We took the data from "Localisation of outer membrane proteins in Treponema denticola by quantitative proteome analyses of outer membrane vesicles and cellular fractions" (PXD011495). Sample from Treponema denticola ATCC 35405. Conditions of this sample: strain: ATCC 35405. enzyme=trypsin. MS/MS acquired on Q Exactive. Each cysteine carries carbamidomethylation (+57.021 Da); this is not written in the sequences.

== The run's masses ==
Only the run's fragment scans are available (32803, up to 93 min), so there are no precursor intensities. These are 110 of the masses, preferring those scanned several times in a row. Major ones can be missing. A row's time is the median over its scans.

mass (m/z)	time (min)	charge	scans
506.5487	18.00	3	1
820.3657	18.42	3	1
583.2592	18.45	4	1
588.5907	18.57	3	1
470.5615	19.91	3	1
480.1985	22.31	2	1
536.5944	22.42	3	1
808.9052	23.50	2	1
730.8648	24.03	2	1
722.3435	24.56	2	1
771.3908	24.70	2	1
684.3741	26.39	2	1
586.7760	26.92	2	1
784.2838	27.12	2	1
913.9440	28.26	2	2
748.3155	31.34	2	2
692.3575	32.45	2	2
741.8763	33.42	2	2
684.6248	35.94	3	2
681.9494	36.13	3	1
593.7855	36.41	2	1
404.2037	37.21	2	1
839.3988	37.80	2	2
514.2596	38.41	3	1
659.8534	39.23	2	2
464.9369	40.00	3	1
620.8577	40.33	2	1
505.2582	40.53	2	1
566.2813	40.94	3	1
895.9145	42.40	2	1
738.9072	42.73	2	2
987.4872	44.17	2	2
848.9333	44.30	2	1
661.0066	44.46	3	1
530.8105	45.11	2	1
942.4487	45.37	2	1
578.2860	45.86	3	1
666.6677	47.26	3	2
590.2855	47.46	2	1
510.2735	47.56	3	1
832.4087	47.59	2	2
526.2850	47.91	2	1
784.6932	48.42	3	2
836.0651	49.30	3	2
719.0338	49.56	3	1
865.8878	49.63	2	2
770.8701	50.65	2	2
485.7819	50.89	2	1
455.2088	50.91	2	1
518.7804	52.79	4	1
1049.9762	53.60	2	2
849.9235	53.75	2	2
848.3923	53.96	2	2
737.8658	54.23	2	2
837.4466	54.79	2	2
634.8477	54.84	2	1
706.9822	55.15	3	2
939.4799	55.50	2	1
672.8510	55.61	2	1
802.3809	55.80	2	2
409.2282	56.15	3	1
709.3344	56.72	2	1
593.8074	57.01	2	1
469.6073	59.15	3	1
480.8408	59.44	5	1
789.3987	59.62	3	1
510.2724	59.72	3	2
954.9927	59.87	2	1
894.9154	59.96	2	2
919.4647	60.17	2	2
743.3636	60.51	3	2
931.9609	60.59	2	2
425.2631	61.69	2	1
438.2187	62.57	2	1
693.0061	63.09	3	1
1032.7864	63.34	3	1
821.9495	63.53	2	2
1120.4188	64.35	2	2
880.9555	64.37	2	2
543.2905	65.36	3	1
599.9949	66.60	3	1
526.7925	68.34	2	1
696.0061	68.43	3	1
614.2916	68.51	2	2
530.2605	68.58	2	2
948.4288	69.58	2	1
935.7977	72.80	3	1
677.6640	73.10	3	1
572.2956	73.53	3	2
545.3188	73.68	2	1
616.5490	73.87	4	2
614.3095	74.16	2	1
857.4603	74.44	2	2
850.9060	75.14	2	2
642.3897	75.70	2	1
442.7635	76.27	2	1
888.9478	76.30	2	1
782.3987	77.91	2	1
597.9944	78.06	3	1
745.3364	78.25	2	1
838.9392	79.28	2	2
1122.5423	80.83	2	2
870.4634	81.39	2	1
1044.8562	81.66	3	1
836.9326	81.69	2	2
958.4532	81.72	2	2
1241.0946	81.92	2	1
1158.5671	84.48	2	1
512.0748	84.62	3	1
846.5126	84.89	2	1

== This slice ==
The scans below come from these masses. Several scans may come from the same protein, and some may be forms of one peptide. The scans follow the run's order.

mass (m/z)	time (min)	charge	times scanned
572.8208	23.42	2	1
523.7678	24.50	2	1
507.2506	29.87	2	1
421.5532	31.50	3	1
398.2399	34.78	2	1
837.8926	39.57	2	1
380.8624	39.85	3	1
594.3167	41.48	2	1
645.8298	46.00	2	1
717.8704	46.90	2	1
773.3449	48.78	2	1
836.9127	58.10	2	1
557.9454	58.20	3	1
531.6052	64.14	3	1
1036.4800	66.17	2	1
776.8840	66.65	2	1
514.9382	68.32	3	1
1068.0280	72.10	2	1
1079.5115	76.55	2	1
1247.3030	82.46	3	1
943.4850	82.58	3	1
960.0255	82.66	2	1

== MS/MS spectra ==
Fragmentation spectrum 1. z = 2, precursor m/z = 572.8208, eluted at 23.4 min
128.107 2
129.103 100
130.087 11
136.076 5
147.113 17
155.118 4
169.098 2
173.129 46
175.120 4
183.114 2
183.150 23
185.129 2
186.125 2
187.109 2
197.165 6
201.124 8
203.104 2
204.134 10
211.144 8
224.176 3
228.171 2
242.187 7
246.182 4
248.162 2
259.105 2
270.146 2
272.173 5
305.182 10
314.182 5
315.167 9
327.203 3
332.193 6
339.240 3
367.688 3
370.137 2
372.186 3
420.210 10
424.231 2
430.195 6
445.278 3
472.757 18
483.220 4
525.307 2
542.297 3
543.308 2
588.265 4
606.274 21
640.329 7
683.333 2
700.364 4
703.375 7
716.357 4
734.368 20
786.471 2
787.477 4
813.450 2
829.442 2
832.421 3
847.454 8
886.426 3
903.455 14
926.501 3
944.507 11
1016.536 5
Peak assignments: 129.103 is y1-H2O, 147.113 is y1, 903.455 is y9, 130.087 is y1-NH3, 204.134 is y2, 315.167 is y3-NH3, 703.375 is y7, 242.187 is b2, 332.193 is y3, 1016.536 is y10, 314.182 is y3-H2O, 700.364 is b7, 832.421 is y8, 224.176 is b2-H2O, 542.297 is y5-NH3, 445.278 is y4, 886.426 is y9-NH3, 372.186 is internal-GSNL, 683.333 is b7-NH3, 186.125 is y2-H2O, 187.109 is y2-NH3, 813.450 is b8, 259.105 is internal-GSN
Putative peptide: KLAEGSNLQGK - 99%

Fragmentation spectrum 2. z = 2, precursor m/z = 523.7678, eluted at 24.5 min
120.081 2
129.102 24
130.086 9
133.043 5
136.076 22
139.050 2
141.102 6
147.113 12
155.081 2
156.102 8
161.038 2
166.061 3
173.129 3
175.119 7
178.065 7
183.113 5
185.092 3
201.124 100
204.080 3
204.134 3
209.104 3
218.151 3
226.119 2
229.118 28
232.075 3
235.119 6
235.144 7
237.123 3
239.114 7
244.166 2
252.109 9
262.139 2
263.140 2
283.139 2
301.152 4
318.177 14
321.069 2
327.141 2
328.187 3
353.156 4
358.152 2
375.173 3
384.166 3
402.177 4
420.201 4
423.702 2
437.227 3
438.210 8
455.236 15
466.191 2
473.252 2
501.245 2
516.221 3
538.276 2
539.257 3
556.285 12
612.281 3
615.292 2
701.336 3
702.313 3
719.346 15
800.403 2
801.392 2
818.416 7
Peak assignments: 201.124 is a2, 229.118 is b2, 129.102 is y1-H2O, 136.076 is imm(Y), 455.236 is y4, 719.346 is y6, 318.177 is y3, 556.285 is y5, 147.113 is y1, 130.086 is y1-NH3, 252.109 is internal-HN, 438.210 is y4-NH3, 239.114 is internal-TH, 818.416 is y7, 235.144 is internal-VY-CO, 301.152 is y3-NH3, 402.177 is internal-YTH, 353.156 is internal-THN, 539.257 is y5-NH3, 204.134 is y2, 701.336 is y6-H2O, 384.166 is internal-YTH-H2O, 516.221 is internal-YTHN, 437.227 is y4-H2O, 328.187 is b3, 801.392 is y7-NH3, 263.140 is internal-VY, 501.245 is internal-VYTH, 800.403 is y7-H2O, 538.276 is y5-H2O
Putative peptide: DIVYTHNGK - 99%

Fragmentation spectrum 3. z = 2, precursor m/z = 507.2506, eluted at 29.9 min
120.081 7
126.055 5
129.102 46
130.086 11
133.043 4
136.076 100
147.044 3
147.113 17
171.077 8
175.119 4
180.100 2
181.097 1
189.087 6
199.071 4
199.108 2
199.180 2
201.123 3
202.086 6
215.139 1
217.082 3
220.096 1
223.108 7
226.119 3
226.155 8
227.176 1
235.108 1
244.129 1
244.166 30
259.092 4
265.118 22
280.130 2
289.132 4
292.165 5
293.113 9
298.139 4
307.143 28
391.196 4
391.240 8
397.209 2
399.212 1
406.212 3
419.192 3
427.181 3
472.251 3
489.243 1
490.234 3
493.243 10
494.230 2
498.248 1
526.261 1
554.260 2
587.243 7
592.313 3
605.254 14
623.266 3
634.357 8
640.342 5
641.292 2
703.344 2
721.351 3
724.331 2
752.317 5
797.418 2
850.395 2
Peak assignments: 136.076 is imm(Y), 129.102 is y1-H2O, 244.166 is y2, 147.113 is y1, 605.254 is b5-H2O, 130.086 is y1-NH3, 634.357 is y5, 226.155 is y2-H2O, 120.081 is imm(F), 189.087 is a2, 752.317 is b6-H2O, 292.165 is internal-YK, 391.196 is internal-KDF, 199.071 is b2-H2O, 623.266 is b5, 490.234 is b4-H2O, 217.082 is b2, 554.260 is internal-YKDF, 797.418 is y6, 498.248 is precursor-H2O++, 399.212 is y6++, 244.129 is internal-KD
Putative peptide: ESYKDFPK - 80% or other - 20%

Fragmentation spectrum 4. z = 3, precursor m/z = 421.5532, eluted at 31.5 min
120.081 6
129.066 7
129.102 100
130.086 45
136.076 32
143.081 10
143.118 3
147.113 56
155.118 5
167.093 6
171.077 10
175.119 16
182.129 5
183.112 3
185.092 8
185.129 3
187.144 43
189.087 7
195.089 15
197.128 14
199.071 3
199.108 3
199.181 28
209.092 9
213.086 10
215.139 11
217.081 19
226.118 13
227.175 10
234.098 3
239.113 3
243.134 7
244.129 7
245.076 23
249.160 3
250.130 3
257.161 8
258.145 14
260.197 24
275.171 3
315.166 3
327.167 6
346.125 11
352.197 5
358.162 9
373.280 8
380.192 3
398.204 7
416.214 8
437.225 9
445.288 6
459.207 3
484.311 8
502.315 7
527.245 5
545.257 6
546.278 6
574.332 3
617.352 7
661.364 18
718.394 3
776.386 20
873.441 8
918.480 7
Peak assignments: 129.102 is y1-H2O, 147.113 is y1, 130.086 is y1-NH3, 187.144 is y3++, 260.197 is y2, 217.081 is b2, 346.125 is internal-ETD, 358.162 is internal-DEL, 416.214 is b4, 484.311 is y4-H2O, 373.280 is y3, 617.352 is y5, 189.087 is a2, 398.204 is b4-H2O, 918.480 is y8, 545.257 is b5, 327.167 is b3-H2O, 527.245 is b5-H2O, 459.207 is internal-TDEL, 315.166 is internal-DKA, 199.071 is b2-H2O, 718.394 is y6
Putative peptide: TDKAETDELIK - 99%

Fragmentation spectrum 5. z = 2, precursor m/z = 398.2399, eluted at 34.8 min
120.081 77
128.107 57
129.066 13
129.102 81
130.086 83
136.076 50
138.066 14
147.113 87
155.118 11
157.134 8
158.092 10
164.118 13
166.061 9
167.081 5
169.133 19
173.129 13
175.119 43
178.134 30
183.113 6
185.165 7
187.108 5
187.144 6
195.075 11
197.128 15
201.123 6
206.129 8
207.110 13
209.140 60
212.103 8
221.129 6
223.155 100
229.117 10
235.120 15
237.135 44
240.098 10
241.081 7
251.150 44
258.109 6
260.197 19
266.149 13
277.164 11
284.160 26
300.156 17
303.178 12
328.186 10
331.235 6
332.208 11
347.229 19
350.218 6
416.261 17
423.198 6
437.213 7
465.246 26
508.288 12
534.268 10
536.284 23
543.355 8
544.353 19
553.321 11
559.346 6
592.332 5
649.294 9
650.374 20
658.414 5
Peak assignments: 147.113 is y1, 130.086 is y1-NH3, 129.102 is y1-H2O, 209.140 is a2, 237.135 is b2, 465.246 is b4, 536.284 is b5, 260.197 is y2, 300.156 is internal-LDA, 508.288 is a5, 332.208 is b3-H2O, 328.186 is internal-VLD, 559.346 is y5, 350.218 is b3, 331.235 is y3, 658.414 is y6
Putative peptide: HVLDAIK - 99%

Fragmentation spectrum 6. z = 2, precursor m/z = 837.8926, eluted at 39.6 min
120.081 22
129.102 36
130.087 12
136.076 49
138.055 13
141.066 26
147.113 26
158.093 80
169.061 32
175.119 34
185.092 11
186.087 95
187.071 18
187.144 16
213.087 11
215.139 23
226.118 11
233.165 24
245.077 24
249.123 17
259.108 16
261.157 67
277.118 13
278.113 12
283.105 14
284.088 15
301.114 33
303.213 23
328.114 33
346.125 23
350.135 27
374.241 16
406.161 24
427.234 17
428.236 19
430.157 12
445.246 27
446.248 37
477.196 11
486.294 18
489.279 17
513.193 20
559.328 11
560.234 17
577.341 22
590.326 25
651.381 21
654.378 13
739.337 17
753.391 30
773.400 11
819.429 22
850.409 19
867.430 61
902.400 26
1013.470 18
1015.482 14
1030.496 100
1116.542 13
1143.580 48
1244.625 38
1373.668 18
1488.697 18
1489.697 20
Peak assignments: 1030.496 is y8, 186.087 is b2, 158.093 is a2, 867.430 is y7, 136.076 is imm(Y), 1143.580 is y9, 1244.625 is y10, 129.102 is y1-H2O, 301.114 is b3, 328.114 is internal-DET-H2O, 169.061 is b2-NH3, 753.391 is y6, 147.113 is y1, 590.326 is y5, 245.077 is internal-DE, 346.125 is internal-DET, 215.139 is internal-TL, 303.213 is y2, 513.193 is b5-H2O, 1489.697 is y12 isotope, 850.409 is y7-NH3, 1013.470 is y8-NH3, 187.071 is internal-AD, 1488.697 is y12, 1373.668 is y11, 489.279 is y4, 187.144 is internal-TL-CO, 284.088 is b3-NH3, 283.105 is b3-H2O, 130.087 is y1-NH3, 278.113 is internal-YN, 430.157 is b4
Putative peptide: NADETLYNYTGERK selected as M+1 - 99%

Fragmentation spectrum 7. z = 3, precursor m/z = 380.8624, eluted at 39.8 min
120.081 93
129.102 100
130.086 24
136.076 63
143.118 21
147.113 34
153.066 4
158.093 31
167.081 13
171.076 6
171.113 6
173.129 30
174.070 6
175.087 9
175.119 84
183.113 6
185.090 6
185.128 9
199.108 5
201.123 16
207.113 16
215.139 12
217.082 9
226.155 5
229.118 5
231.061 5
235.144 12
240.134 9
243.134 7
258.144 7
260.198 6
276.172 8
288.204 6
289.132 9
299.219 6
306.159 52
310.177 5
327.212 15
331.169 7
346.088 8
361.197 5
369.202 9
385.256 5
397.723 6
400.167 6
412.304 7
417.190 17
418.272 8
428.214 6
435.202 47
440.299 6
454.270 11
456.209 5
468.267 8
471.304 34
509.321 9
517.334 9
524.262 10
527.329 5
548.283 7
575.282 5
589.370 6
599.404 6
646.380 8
Peak assignments: 120.081 is imm(F), 175.119 is y1, 306.159 is y2, 435.202 is y3, 158.093 is y1-NH3, 417.190 is y3-H2O, 289.132 is y2-NH3, 276.172 is b2, 548.283 is y4, 575.282 is b5-H2O
Putative peptide: FKTDTLEMR - 98%

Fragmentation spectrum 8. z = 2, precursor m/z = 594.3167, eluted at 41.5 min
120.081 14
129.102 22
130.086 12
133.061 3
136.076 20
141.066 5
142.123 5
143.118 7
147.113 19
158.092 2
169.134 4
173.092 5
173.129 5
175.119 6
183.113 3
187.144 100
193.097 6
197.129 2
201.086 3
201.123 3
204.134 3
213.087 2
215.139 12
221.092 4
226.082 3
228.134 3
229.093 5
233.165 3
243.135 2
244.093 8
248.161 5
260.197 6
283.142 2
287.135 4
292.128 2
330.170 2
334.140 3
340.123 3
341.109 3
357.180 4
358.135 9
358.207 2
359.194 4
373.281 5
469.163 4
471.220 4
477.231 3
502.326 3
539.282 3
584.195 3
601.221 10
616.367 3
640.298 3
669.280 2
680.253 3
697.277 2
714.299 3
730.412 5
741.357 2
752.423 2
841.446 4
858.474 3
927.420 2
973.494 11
Peak assignments: 187.144 is a2, 129.102 is y1-H2O, 147.113 is y1, 215.139 is b2, 130.086 is y1-NH3, 973.494 is y8, 358.135 is internal-DQN, 244.093 is internal-DQ, 260.197 is y2, 730.412 is y6, 373.281 is y3, 229.093 is internal-NN, 471.220 is internal-LDQN, 841.446 is y7-NH3, 357.180 is internal-LDQ, 616.367 is y5, 502.326 is y4, 858.474 is y7, 669.280 is b6-NH3, 197.129 is b2-H2O, 243.135 is internal-EL, 330.170 is b3
Putative peptide: TLDQNNELIK - 99%

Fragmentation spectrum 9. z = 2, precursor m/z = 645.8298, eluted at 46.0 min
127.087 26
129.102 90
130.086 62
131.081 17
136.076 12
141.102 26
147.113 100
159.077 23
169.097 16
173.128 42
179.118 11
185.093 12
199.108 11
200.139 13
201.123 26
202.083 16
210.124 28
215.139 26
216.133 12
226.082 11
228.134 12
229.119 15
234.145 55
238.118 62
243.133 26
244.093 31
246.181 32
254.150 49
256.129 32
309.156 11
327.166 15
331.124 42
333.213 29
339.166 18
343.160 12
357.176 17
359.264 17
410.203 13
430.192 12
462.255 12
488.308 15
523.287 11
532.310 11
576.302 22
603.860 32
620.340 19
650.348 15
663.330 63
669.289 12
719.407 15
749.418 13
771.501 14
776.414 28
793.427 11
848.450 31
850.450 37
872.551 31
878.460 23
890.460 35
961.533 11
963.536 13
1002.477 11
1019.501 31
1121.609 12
Peak assignments: 147.113 is y1, 129.102 is y1-H2O, 663.330 is y6, 130.086 is y1-NH3, 234.145 is y2, 254.150 is b3-H2O, 331.124 is internal-SNE, 890.460 is y8, 1019.501 is y9, 333.213 is y3, 776.414 is y7, 159.077 is b2, 576.302 is y5, 339.166 is internal-IEN-H2O, 357.176 is internal-IEN, 131.081 is a2, 216.133 is y2-H2O, 430.192 is internal-SNEV, 343.160 is internal-NEV, 462.255 is y4, 1002.477 is y9-NH3
Putative peptide: ASIENLSNEVSK - 99%

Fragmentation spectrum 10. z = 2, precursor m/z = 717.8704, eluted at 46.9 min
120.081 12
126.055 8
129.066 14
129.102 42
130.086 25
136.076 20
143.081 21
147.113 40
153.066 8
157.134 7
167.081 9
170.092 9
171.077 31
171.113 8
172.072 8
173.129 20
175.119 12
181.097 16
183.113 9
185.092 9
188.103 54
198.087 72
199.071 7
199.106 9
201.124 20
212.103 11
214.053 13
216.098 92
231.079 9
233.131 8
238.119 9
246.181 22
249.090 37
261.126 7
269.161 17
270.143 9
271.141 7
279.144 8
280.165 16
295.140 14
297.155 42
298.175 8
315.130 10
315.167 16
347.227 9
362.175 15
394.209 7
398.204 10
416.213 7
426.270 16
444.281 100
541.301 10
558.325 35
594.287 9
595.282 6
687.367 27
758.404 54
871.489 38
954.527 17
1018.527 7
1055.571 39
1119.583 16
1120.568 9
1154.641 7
Peak assignments: 444.281 is y4, 216.098 is b2, 198.087 is b2-H2O, 188.103 is a2, 758.404 is y7, 129.102 is y1-H2O, 297.155 is b3-H2O, 147.113 is y1, 1055.571 is y10-CH4SO, 871.489 is y8, 249.090 is internal-TM(+15.99), 558.325 is y5, 687.367 is y6, 130.086 is y1-NH3, 246.181 is y2, 173.129 is internal-TV-CO, 201.124 is internal-TV, 954.527 is y9-CH4SO, 280.165 is internal-PTV-H2O, 181.097 is internal-PT-H2O, 426.270 is y4-H2O, 315.167 is b3, 362.175 is internal-TM(+15.99)L, 212.103 is internal-NP, 541.301 is y5-NH3, 315.130 is internal-AEN, 398.204 is b4-H2O, 231.079 is internal-TM(+15.99)-H2O, 199.106 is internal-PT, 347.227 is y3, 183.113 is internal-TV-H2O, 298.175 is internal-PTV, 171.113 is internal-PT-CO, 233.131 is internal-M(+15.99)L-CO, 199.071 is b2-NH3, 1154.641 is y11-CH4SO, 261.126 is internal-M(+15.99)L, 416.213 is b4, 1018.527 is y9
Putative peptide: NTVTM(+15.99)LAENPTVK selected as M+1 - 99%

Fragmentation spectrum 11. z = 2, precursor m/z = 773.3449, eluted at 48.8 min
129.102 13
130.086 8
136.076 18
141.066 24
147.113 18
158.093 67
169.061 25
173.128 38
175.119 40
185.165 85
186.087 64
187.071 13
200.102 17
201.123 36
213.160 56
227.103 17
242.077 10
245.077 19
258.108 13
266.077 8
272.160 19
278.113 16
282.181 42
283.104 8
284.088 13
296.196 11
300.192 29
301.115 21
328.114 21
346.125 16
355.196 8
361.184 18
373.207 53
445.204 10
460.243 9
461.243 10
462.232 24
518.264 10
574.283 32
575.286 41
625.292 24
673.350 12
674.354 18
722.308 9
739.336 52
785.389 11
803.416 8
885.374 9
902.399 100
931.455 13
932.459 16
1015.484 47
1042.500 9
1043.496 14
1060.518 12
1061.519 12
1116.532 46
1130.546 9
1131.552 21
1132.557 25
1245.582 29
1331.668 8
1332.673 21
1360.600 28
Peak assignments: 902.399 is y7, 158.093 is a2, 186.087 is b2, 739.336 is y6, 1015.484 is y8, 1116.532 is y9, 175.119 is y1, 1245.582 is y10, 1360.600 is y11, 169.061 is b2-NH3, 625.292 is y5, 462.232 is y4, 301.115 is b3, 328.114 is internal-DET-H2O, 245.077 is internal-DE, 136.076 is imm(Y), 361.184 is y3, 278.113 is internal-YN, 346.125 is internal-DET, 284.088 is b3-NH3, 187.071 is internal-AD, 445.204 is y4-NH3, 722.308 is y6-NH3, 885.374 is y7-NH3, 283.104 is b3-H2O
Putative peptide: NADETLYNYTGER - 99%

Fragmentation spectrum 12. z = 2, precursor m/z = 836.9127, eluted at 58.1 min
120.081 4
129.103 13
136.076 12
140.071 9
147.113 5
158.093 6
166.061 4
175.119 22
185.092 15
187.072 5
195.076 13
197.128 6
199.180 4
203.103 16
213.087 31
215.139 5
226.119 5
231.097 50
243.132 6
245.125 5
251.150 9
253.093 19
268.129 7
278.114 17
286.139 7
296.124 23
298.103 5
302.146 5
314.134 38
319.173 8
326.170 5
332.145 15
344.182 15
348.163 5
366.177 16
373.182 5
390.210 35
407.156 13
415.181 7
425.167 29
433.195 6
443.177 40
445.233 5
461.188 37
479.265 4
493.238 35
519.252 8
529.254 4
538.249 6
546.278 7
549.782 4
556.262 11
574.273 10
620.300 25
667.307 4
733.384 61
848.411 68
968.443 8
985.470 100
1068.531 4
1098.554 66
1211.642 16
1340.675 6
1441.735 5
Peak assignments: 985.470 is y9, 848.411 is y8, 1098.554 is y10, 733.384 is y7, 231.097 is b2, 443.177 is b4-H2O, 314.134 is b3-H2O, 461.188 is b4, 390.210 is y4, 493.238 is y9++, 213.087 is b2-H2O, 620.300 is y6, 175.119 is y1, 253.093 is internal-HD, 366.177 is internal-IHD, 1211.642 is y11, 203.103 is a2, 344.182 is internal-TEI, 332.145 is b3, 556.262 is b5-H2O, 574.273 is b5, 251.150 is internal-IH, 319.173 is y3, 519.252 is y5, 968.443 is y9-NH3, 546.278 is a5, 1340.675 is y12, 158.093 is y1-NH3, 197.128 is internal-IT-H2O, 433.195 is a4, 243.132 is internal-EI, 326.170 is internal-TEI-H2O, 245.125 is y2-NH3, 215.139 is internal-IT, 445.233 is internal-TTEI, 373.182 is y4-NH3, 302.146 is y3-NH3, 1441.735 is y13, 479.265 is internal-IIHD, 549.782 is y10++
Putative peptide: ETTEIIHDITEAGSR selected as M+1 - 99%

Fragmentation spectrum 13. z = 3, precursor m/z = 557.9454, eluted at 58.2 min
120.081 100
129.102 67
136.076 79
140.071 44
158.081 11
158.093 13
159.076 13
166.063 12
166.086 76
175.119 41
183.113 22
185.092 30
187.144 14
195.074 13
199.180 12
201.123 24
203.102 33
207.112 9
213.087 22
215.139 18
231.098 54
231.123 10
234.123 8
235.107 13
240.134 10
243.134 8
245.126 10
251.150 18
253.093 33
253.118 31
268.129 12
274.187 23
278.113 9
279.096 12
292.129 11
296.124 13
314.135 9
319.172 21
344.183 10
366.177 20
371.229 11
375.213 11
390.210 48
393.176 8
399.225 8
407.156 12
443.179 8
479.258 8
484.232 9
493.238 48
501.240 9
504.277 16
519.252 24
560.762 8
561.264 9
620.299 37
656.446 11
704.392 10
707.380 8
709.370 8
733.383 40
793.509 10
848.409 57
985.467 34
Peak assignments: 848.409 is y8, 231.098 is b2, 390.210 is y4, 493.238 is y9++, 175.119 is y1, 733.383 is y7, 620.299 is y6, 985.467 is y9, 203.102 is a2, 519.252 is y5, 213.087 is b2-H2O, 319.172 is y3, 366.177 is internal-IHD, 158.093 is y1-NH3, 344.183 is internal-TEI, 245.126 is y2-NH3, 484.232 is y9-H2O++, 314.135 is b3-H2O, 501.240 is y5-H2O, 443.179 is b4-H2O, 479.258 is internal-IIHD
Putative peptide: ETTEIIHDITEAGSR - 99%

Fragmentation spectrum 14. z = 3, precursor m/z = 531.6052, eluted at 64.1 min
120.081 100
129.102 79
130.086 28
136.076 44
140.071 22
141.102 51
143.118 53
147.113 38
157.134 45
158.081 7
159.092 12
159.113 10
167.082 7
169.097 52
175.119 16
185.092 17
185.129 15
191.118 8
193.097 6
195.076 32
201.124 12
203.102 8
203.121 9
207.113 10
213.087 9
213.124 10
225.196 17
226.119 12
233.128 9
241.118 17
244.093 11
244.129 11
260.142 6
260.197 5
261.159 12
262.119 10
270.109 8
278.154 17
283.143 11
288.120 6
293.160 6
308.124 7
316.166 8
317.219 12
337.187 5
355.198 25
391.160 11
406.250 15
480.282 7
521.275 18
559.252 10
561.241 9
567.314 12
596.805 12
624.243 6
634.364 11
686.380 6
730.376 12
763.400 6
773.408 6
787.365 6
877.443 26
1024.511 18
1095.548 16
Peak assignments: 120.081 is imm(F), 129.102 is y1-H2O, 147.113 is y1, 130.086 is y1-NH3, 877.443 is y7, 1024.511 is y8, 521.275 is y4, 278.154 is y2, 1095.548 is y9, 406.250 is y3, 596.805 is y10++, 391.160 is internal-FNE, 634.364 is y5, 559.252 is internal-PAFNE, 213.087 is b2-H2O, 316.166 is internal-PAF, 203.102 is a2, 270.109 is b3-H2O, 763.400 is y6, 288.120 is b3, 260.142 is y2-H2O
Putative peptide: ETGIPAFNEIDKMK - 99%
Probable co-eluting peptide: ALFYSYGIK (2+), giving 185.129 is b2, 260.197 is y2, 317.219 is y3, 480.282 is y4, 567.314 is y5, 730.376 is y6

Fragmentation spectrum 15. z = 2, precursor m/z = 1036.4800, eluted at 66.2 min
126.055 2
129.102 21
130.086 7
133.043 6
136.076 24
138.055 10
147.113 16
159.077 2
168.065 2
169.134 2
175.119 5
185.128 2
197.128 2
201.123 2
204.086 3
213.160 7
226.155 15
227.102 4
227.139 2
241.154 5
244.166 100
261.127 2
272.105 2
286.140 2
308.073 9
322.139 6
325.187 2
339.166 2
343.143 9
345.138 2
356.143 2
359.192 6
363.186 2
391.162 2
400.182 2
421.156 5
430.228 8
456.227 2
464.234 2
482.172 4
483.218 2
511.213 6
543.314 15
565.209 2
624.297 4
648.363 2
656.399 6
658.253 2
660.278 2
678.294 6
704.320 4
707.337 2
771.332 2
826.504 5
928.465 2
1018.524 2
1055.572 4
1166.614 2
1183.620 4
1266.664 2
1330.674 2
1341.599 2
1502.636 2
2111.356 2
Peak assignments: 244.166 is y2, 136.076 is imm(Y), 129.102 is y1-H2O, 147.113 is y1, 226.155 is y2-H2O, 543.314 is y5, 308.073 is internal-CM(+15.99), 430.228 is y4, 130.086 is y1-NH3, 359.192 is y3, 322.139 is b3, 656.399 is y6, 133.043 is imm(C(cam)), 678.294 is b6-CH4SO, 826.504 is y8, 421.156 is internal-CM(+15.99)L, 1055.572 is y10, 482.172 is b4, 185.128 is internal-LA, 1266.664 is y12-CH4SO, 565.209 is b5-CH4SO, 227.139 is y2-NH3, 286.140 is internal-DGL, 400.182 is internal-NDGL, 1330.674 is y12, 159.077 is b2, 1166.614 is y11-NH3, 261.127 is internal-M(+15.99)L
Putative peptide: TGYCM(+15.99)LM(+15.99)QNDGLILADPK - 99%

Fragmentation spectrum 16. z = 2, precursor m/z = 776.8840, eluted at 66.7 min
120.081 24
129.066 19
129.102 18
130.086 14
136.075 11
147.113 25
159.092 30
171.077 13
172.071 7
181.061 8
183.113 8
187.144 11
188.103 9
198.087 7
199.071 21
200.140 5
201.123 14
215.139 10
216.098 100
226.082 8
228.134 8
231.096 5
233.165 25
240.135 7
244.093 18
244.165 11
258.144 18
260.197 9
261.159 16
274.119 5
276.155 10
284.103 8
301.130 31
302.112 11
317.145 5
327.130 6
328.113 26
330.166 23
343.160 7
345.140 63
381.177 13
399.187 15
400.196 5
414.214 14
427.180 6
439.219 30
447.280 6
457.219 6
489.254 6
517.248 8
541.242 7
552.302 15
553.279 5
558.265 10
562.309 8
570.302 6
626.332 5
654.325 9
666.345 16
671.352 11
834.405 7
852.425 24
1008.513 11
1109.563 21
Peak assignments: 216.098 is b2, 345.140 is b3, 301.130 is internal-WN, 159.092 is imm(W), 439.219 is y3, 328.113 is b3-NH3, 147.113 is y1, 852.425 is y6, 330.166 is internal-EVT, 199.071 is b2-NH3, 1109.563 is y9, 244.093 is internal-NE, 129.102 is y1-H2O, 258.144 is y2-H2O, 666.345 is y5, 552.302 is y4, 201.123 is internal-VT, 414.214 is internal-WNI, 130.086 is y1-NH3, 136.075 is imm(Y), 1008.513 is y8, 276.155 is y2, 188.103 is a2, 183.113 is internal-VT-H2O, 228.134 is internal-NI, 226.082 is internal-NE-H2O, 198.087 is b2-H2O, 343.160 is internal-NEV, 457.219 is internal-GVWN, 427.180 is b4-NH3, 327.130 is b3-H2O, 317.145 is a3, 400.196 is internal-VWN, 200.140 is internal-NI-CO
Putative peptide: TNEVTGVWNIYEK - 99%

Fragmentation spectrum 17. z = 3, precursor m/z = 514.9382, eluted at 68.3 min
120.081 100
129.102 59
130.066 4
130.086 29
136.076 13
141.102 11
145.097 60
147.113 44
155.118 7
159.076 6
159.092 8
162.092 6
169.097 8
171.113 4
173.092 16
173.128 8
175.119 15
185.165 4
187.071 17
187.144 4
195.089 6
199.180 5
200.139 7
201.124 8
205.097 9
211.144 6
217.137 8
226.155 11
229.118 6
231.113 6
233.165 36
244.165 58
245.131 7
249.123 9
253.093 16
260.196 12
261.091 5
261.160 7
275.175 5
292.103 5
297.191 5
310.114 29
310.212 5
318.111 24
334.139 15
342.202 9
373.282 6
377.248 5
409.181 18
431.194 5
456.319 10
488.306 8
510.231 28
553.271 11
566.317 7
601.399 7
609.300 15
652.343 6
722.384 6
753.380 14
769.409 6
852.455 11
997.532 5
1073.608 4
Peak assignments: 120.081 is imm(F), 129.102 is y1-H2O, 244.165 is y2, 147.113 is y1, 233.165 is a2, 130.086 is y1-NH3, 310.114 is internal-GHD, 318.111 is internal-GEM, 409.181 is internal-VGHD, 334.139 is internal-FGE, 753.380 is y7, 226.155 is y2-H2O, 852.455 is y8, 553.271 is y5, 261.160 is b2, 652.343 is y6, 431.194 is internal-GEML
Putative peptide: LFGEMLVTVGHDPK - 99%

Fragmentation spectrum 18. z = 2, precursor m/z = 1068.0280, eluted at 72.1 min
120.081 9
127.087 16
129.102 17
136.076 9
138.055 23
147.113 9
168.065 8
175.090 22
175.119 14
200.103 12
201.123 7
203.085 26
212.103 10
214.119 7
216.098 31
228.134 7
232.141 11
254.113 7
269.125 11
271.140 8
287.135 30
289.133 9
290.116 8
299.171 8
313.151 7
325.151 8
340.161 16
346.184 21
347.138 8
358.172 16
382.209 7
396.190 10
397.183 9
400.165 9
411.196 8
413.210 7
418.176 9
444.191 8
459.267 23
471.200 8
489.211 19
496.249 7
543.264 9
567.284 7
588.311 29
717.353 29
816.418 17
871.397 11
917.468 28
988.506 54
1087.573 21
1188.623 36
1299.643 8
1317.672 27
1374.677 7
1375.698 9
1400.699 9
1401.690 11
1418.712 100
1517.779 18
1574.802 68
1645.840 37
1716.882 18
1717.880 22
Peak assignments: 1418.712 is y13, 1574.802 is y15, 988.506 is y9, 1645.840 is y16, 1188.623 is y11, 216.098 is internal-SQ, 287.135 is internal-SQA, 588.311 is y5, 717.353 is y6, 917.468 is y8, 1317.672 is y12, 203.085 is b2, 459.267 is y4, 1717.880 is y17 isotope, 175.090 is a2, 346.184 is y3, 1087.573 is y10, 489.211 is b5, 1517.779 is y14, 1716.882 is y17, 816.418 is y7, 358.172 is internal-SQAA, 175.119 is y1, 200.103 is internal-QA, 232.141 is y2, 1401.690 is y13-NH3, 269.125 is internal-SQA-H2O, 400.165 is b4-H2O, 418.176 is b4, 271.140 is internal-QAA, 347.138 is internal-MSQ, 471.200 is b5-H2O, 299.171 is internal-AAGV, 290.116 is b3, 1299.643 is y12-H2O, 201.123 is internal-VT, 228.134 is internal-IN
Putative peptide: AMSQAAGVTETVATVEQ(+0.98)INGR selected as M+1 - 85% or other - 15%

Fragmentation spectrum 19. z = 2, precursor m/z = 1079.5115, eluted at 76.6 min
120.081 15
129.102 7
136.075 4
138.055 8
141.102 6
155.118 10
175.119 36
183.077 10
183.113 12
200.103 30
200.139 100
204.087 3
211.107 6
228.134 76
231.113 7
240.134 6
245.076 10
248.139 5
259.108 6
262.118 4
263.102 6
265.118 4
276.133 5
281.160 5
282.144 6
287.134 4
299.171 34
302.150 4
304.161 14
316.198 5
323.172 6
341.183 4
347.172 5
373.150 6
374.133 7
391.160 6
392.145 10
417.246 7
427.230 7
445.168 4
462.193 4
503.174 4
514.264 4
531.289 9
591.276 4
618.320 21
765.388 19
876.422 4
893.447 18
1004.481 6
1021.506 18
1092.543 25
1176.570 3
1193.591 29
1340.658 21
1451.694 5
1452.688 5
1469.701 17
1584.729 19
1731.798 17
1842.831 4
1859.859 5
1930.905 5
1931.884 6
Peak assignments: 200.139 is a2, 228.134 is b2, 175.119 is y1, 299.171 is b3, 200.103 is internal-AQ, 1193.591 is y10, 1092.543 is y9, 1340.658 is y11, 618.320 is y5, 1584.729 is y13, 765.388 is y6, 1021.506 is y8, 893.447 is y7, 1731.798 is y14, 1469.701 is y12, 120.081 is imm(F), 304.161 is y2, 392.145 is internal-FDE, 245.076 is internal-DE, 531.289 is y4, 417.246 is y3, 374.133 is internal-FDE-H2O, 427.230 is b4, 263.102 is internal-FD, 211.107 is b2-NH3, 282.144 is b3-NH3, 1004.481 is y8-NH3, 391.160 is internal-QFD, 276.133 is internal-QF, 1452.688 is y12-NH3, 281.160 is b3-H2O, 248.139 is internal-QF-CO, 1930.905 is y16, 1451.694 is y12-H2O, 1859.859 is y15, 347.172 is internal-AQF, 876.422 is y7-NH3, 514.264 is y4-NH3, 287.134 is y2-NH3, 1842.831 is y15-NH3, 1176.570 is y10-NH3
Putative peptide: NIAQFDEFTAQQFSNIER - 99%

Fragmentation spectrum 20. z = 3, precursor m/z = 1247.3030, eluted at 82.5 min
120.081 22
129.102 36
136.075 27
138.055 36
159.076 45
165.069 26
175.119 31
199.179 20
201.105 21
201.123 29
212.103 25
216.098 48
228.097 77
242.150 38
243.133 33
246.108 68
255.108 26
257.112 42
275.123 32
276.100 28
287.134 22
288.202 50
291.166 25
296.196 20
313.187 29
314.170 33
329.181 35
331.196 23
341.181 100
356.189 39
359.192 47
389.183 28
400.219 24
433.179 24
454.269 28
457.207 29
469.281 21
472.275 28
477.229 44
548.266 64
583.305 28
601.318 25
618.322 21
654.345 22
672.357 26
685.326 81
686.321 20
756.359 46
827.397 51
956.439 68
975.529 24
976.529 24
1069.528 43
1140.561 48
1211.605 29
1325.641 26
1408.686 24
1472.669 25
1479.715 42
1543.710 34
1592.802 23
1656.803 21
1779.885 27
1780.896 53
Peak assignments: 341.181 is b4-H2O, 685.326 is y7, 228.097 is b3-H2O, 246.108 is b3, 956.439 is y10, 548.266 is y6, 827.397 is y9, 216.098 is internal-SQ, 1140.561 is y12, 359.192 is b4, 756.359 is y8, 159.076 is b2, 477.229 is y5, 1069.528 is y11, 1479.715 is y16-CH4SO, 356.189 is internal-IQN, 242.150 is internal-QI, 129.102 is y1-H2O, 329.181 is internal-SQI, 1543.710 is y16, 243.133 is internal-LE, 314.170 is internal-LEA, 201.123 is internal-SL, 1211.605 is y13, 454.269 is b5-H2O, 472.275 is b5, 583.305 is b6-H2O, 1325.641 is y14, 672.357 is b7, 1472.669 is y15, 291.166 is y3, 601.318 is b6, 1408.686 is y15-CH4SO, 400.219 is internal-ASQI, 331.196 is a4, 1592.802 is y17-CH4SO, 654.345 is b7-H2O, 287.134 is internal-ASQ, 1656.803 is y17
Putative peptide: SASLLEASQIIQNIASQTNLLAM(+15.99)NAAIEAAHAGESGK selected as M+1 - 75% or SASLLEASQIIQN(+0.98)IASQTNLLAM(+15.99)NAAIEAAHAGESGK - 5% or SASLLEASQIIQNIASQTN(+0.98)LLAM(+15.99)NAAIEAAHAGESGK - 5%
Deamidation and a 13C precursor both add about 1 Da.

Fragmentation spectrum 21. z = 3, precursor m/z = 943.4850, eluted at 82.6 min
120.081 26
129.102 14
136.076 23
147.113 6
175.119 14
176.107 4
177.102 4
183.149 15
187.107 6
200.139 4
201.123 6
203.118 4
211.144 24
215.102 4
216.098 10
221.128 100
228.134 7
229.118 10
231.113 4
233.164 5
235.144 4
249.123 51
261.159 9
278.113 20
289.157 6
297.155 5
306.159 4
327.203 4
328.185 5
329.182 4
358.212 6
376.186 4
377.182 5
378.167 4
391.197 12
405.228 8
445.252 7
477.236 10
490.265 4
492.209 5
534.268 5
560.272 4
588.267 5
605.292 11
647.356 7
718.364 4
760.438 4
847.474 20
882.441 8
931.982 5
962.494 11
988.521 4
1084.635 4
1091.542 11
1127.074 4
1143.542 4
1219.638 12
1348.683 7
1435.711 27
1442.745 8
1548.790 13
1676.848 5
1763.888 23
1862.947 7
Peak assignments: 221.128 is a2, 249.123 is b2, 1435.711 is y12, 120.081 is imm(F), 136.076 is imm(Y), 1763.888 is y15, 847.474 is y7, 278.113 is internal-YN, 175.119 is y1, 1548.790 is y13, 391.197 is internal-YNL, 1219.638 is y10, 1091.542 is y9, 962.494 is y8, 216.098 is internal-SQ, 229.118 is internal-ID, 477.236 is b4, 261.159 is internal-FI, 405.228 is y3, 882.441 is y15++, 228.134 is internal-NL, 1348.683 is y11, 647.356 is y5, 1862.947 is y16, 201.123 is internal-IS, 187.107 is internal-VS, 1676.848 is y14, 492.209 is internal-DVYN, 328.185 is internal-IDV, 534.268 is y4, 233.164 is internal-FI-CO, 931.982 is y16++, 377.182 is internal-VYN, 215.102 is internal-DV, 327.203 is internal-NLV, 200.139 is internal-NL-CO, 718.364 is y12++, 760.438 is y6, 231.113 is b2-H2O, 490.265 is internal-VYNL, 1127.074 is y19++, 376.186 is internal-FID, 329.182 is internal-SQI, 988.521 is y17++, 306.159 is y2, 378.167 is internal-DVY, 203.118 is y3++
Putative peptide: TFIDVYNLVSQISEKEDSILEVMR - 99%

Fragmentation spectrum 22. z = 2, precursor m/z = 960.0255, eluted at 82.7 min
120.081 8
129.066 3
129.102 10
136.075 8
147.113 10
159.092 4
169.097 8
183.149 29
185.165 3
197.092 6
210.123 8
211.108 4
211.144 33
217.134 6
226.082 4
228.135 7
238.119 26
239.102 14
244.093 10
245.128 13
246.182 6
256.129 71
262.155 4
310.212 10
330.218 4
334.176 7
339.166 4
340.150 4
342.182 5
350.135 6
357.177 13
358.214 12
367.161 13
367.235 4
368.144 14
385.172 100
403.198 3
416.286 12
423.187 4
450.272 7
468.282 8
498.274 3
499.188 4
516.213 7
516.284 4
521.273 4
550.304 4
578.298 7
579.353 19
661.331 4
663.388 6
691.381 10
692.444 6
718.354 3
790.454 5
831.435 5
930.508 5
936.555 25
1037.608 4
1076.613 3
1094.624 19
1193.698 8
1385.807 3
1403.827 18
Peak assignments: 385.172 is b3, 256.129 is b2, 211.144 is internal-PL, 183.149 is internal-PL-CO, 238.119 is b2-H2O, 936.555 is y8, 1094.624 is y10, 579.353 is y5, 1403.827 is y13, 239.102 is b2-NH3, 368.144 is b3-NH3, 357.177 is a3, 245.128 is internal-PF, 367.161 is b3-H2O, 416.286 is y4, 358.214 is internal-PFI, 147.113 is y1, 691.381 is internal-PFIYGL, 310.212 is internal-PLV, 244.093 is internal-NE, 129.102 is y1-H2O, 120.081 is imm(F), 1193.698 is y11, 468.282 is internal-PLVGT, 136.075 is imm(Y), 578.298 is internal-PFIYG, 516.213 is b4, 228.135 is a2, 334.176 is internal-IYG, 217.134 is internal-PF-CO, 246.182 is y2, 226.082 is internal-NE-H2O, 499.188 is b4-NH3, 521.273 is internal-PFIY, 367.235 is internal-PLVG, 1037.608 is y9, 1076.613 is y10-H2O, 403.198 is internal-GTPF, 1385.807 is y13-H2O
Putative peptide: (+42.01)-VNEMPLVGTPFIYGLVK - 60% or other - 40%

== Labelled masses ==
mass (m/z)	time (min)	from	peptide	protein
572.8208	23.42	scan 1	KLAEGSNLQGK	dmcA
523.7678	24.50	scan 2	DIVYTHNGK	dmcA
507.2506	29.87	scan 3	ESYKDFPK (uncertain)	DUF2147 domain-containing protein (Q73LK5), if the peptide is right
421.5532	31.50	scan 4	TDKAETDELIK	DUF2147 domain-containing protein (Q73LK5)
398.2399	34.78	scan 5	HVLDAIK	dmcA
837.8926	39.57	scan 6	NADETLYNYTGERK selected as M+1	dmcA
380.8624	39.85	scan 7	FKTDTLEMR	DUF2147 domain-containing protein (Q73LK5)
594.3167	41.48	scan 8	TLDQNNELIK	dmcA
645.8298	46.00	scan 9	ASIENLSNEVSK	dmcA
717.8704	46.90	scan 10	NTVTM(+15.99)LAENPTVK selected as M+1	dmcA
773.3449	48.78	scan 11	NADETLYNYTGER	dmcA
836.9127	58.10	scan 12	ETTEIIHDITEAGSR selected as M+1	dmcA
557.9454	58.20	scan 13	ETTEIIHDITEAGSR	dmcA
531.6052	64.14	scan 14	ETGIPAFNEIDKMK	dmcA
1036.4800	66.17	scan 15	TGYCM(+15.99)LM(+15.99)QNDGLILADPK	dmcA
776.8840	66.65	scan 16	TNEVTGVWNIYEK	DUF2147 domain-containing protein (Q73LK5)
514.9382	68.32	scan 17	LFGEMLVTVGHDPK	DUF2147 domain-containing protein (Q73LK5)
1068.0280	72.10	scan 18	AMSQAAGVTETVATVEQ(+0.98)INGR selected as M+1	dmcA
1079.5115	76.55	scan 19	NIAQFDEFTAQQFSNIER	dmcA
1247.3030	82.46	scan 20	SASLLEASQIIQNIASQTNLLAM(+15.99)NAAIEAAHAGESGK selected as M+1 (uncertain)	dmcA
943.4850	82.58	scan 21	TFIDVYNLVSQISEKEDSILEVMR	dmcA
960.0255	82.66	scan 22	(+42.01)-VNEMPLVGTPFIYGLVK (uncertain)	DUF2147 domain-containing protein (Q73LK5), if the peptide is right

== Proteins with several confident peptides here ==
- Scans 1, 2, 5, 6, 8, 9, 10, 11, 12, 13, 14, 15, 18, 19, 20 and 21: 15 peptides of Methyl-accepting chemotaxis protein DmcA (dmcA, F7IV85). These scans cover residues 56-73, 84-119, 236-253, 264-277, 437-457, 492-501, 528-564, 575-585, 593-607, 611-634, 642-648 and 715-726 of its 729 residues.
- Scans 4, 7, 16 and 17: 4 peptides of DUF2147 domain-containing protein (TDE_1857, Q73LK5). These scans cover residues 35-47, 51-64, 133-141 and 157-167 of its 173 residues. Scans 3 and 22 may belong here too.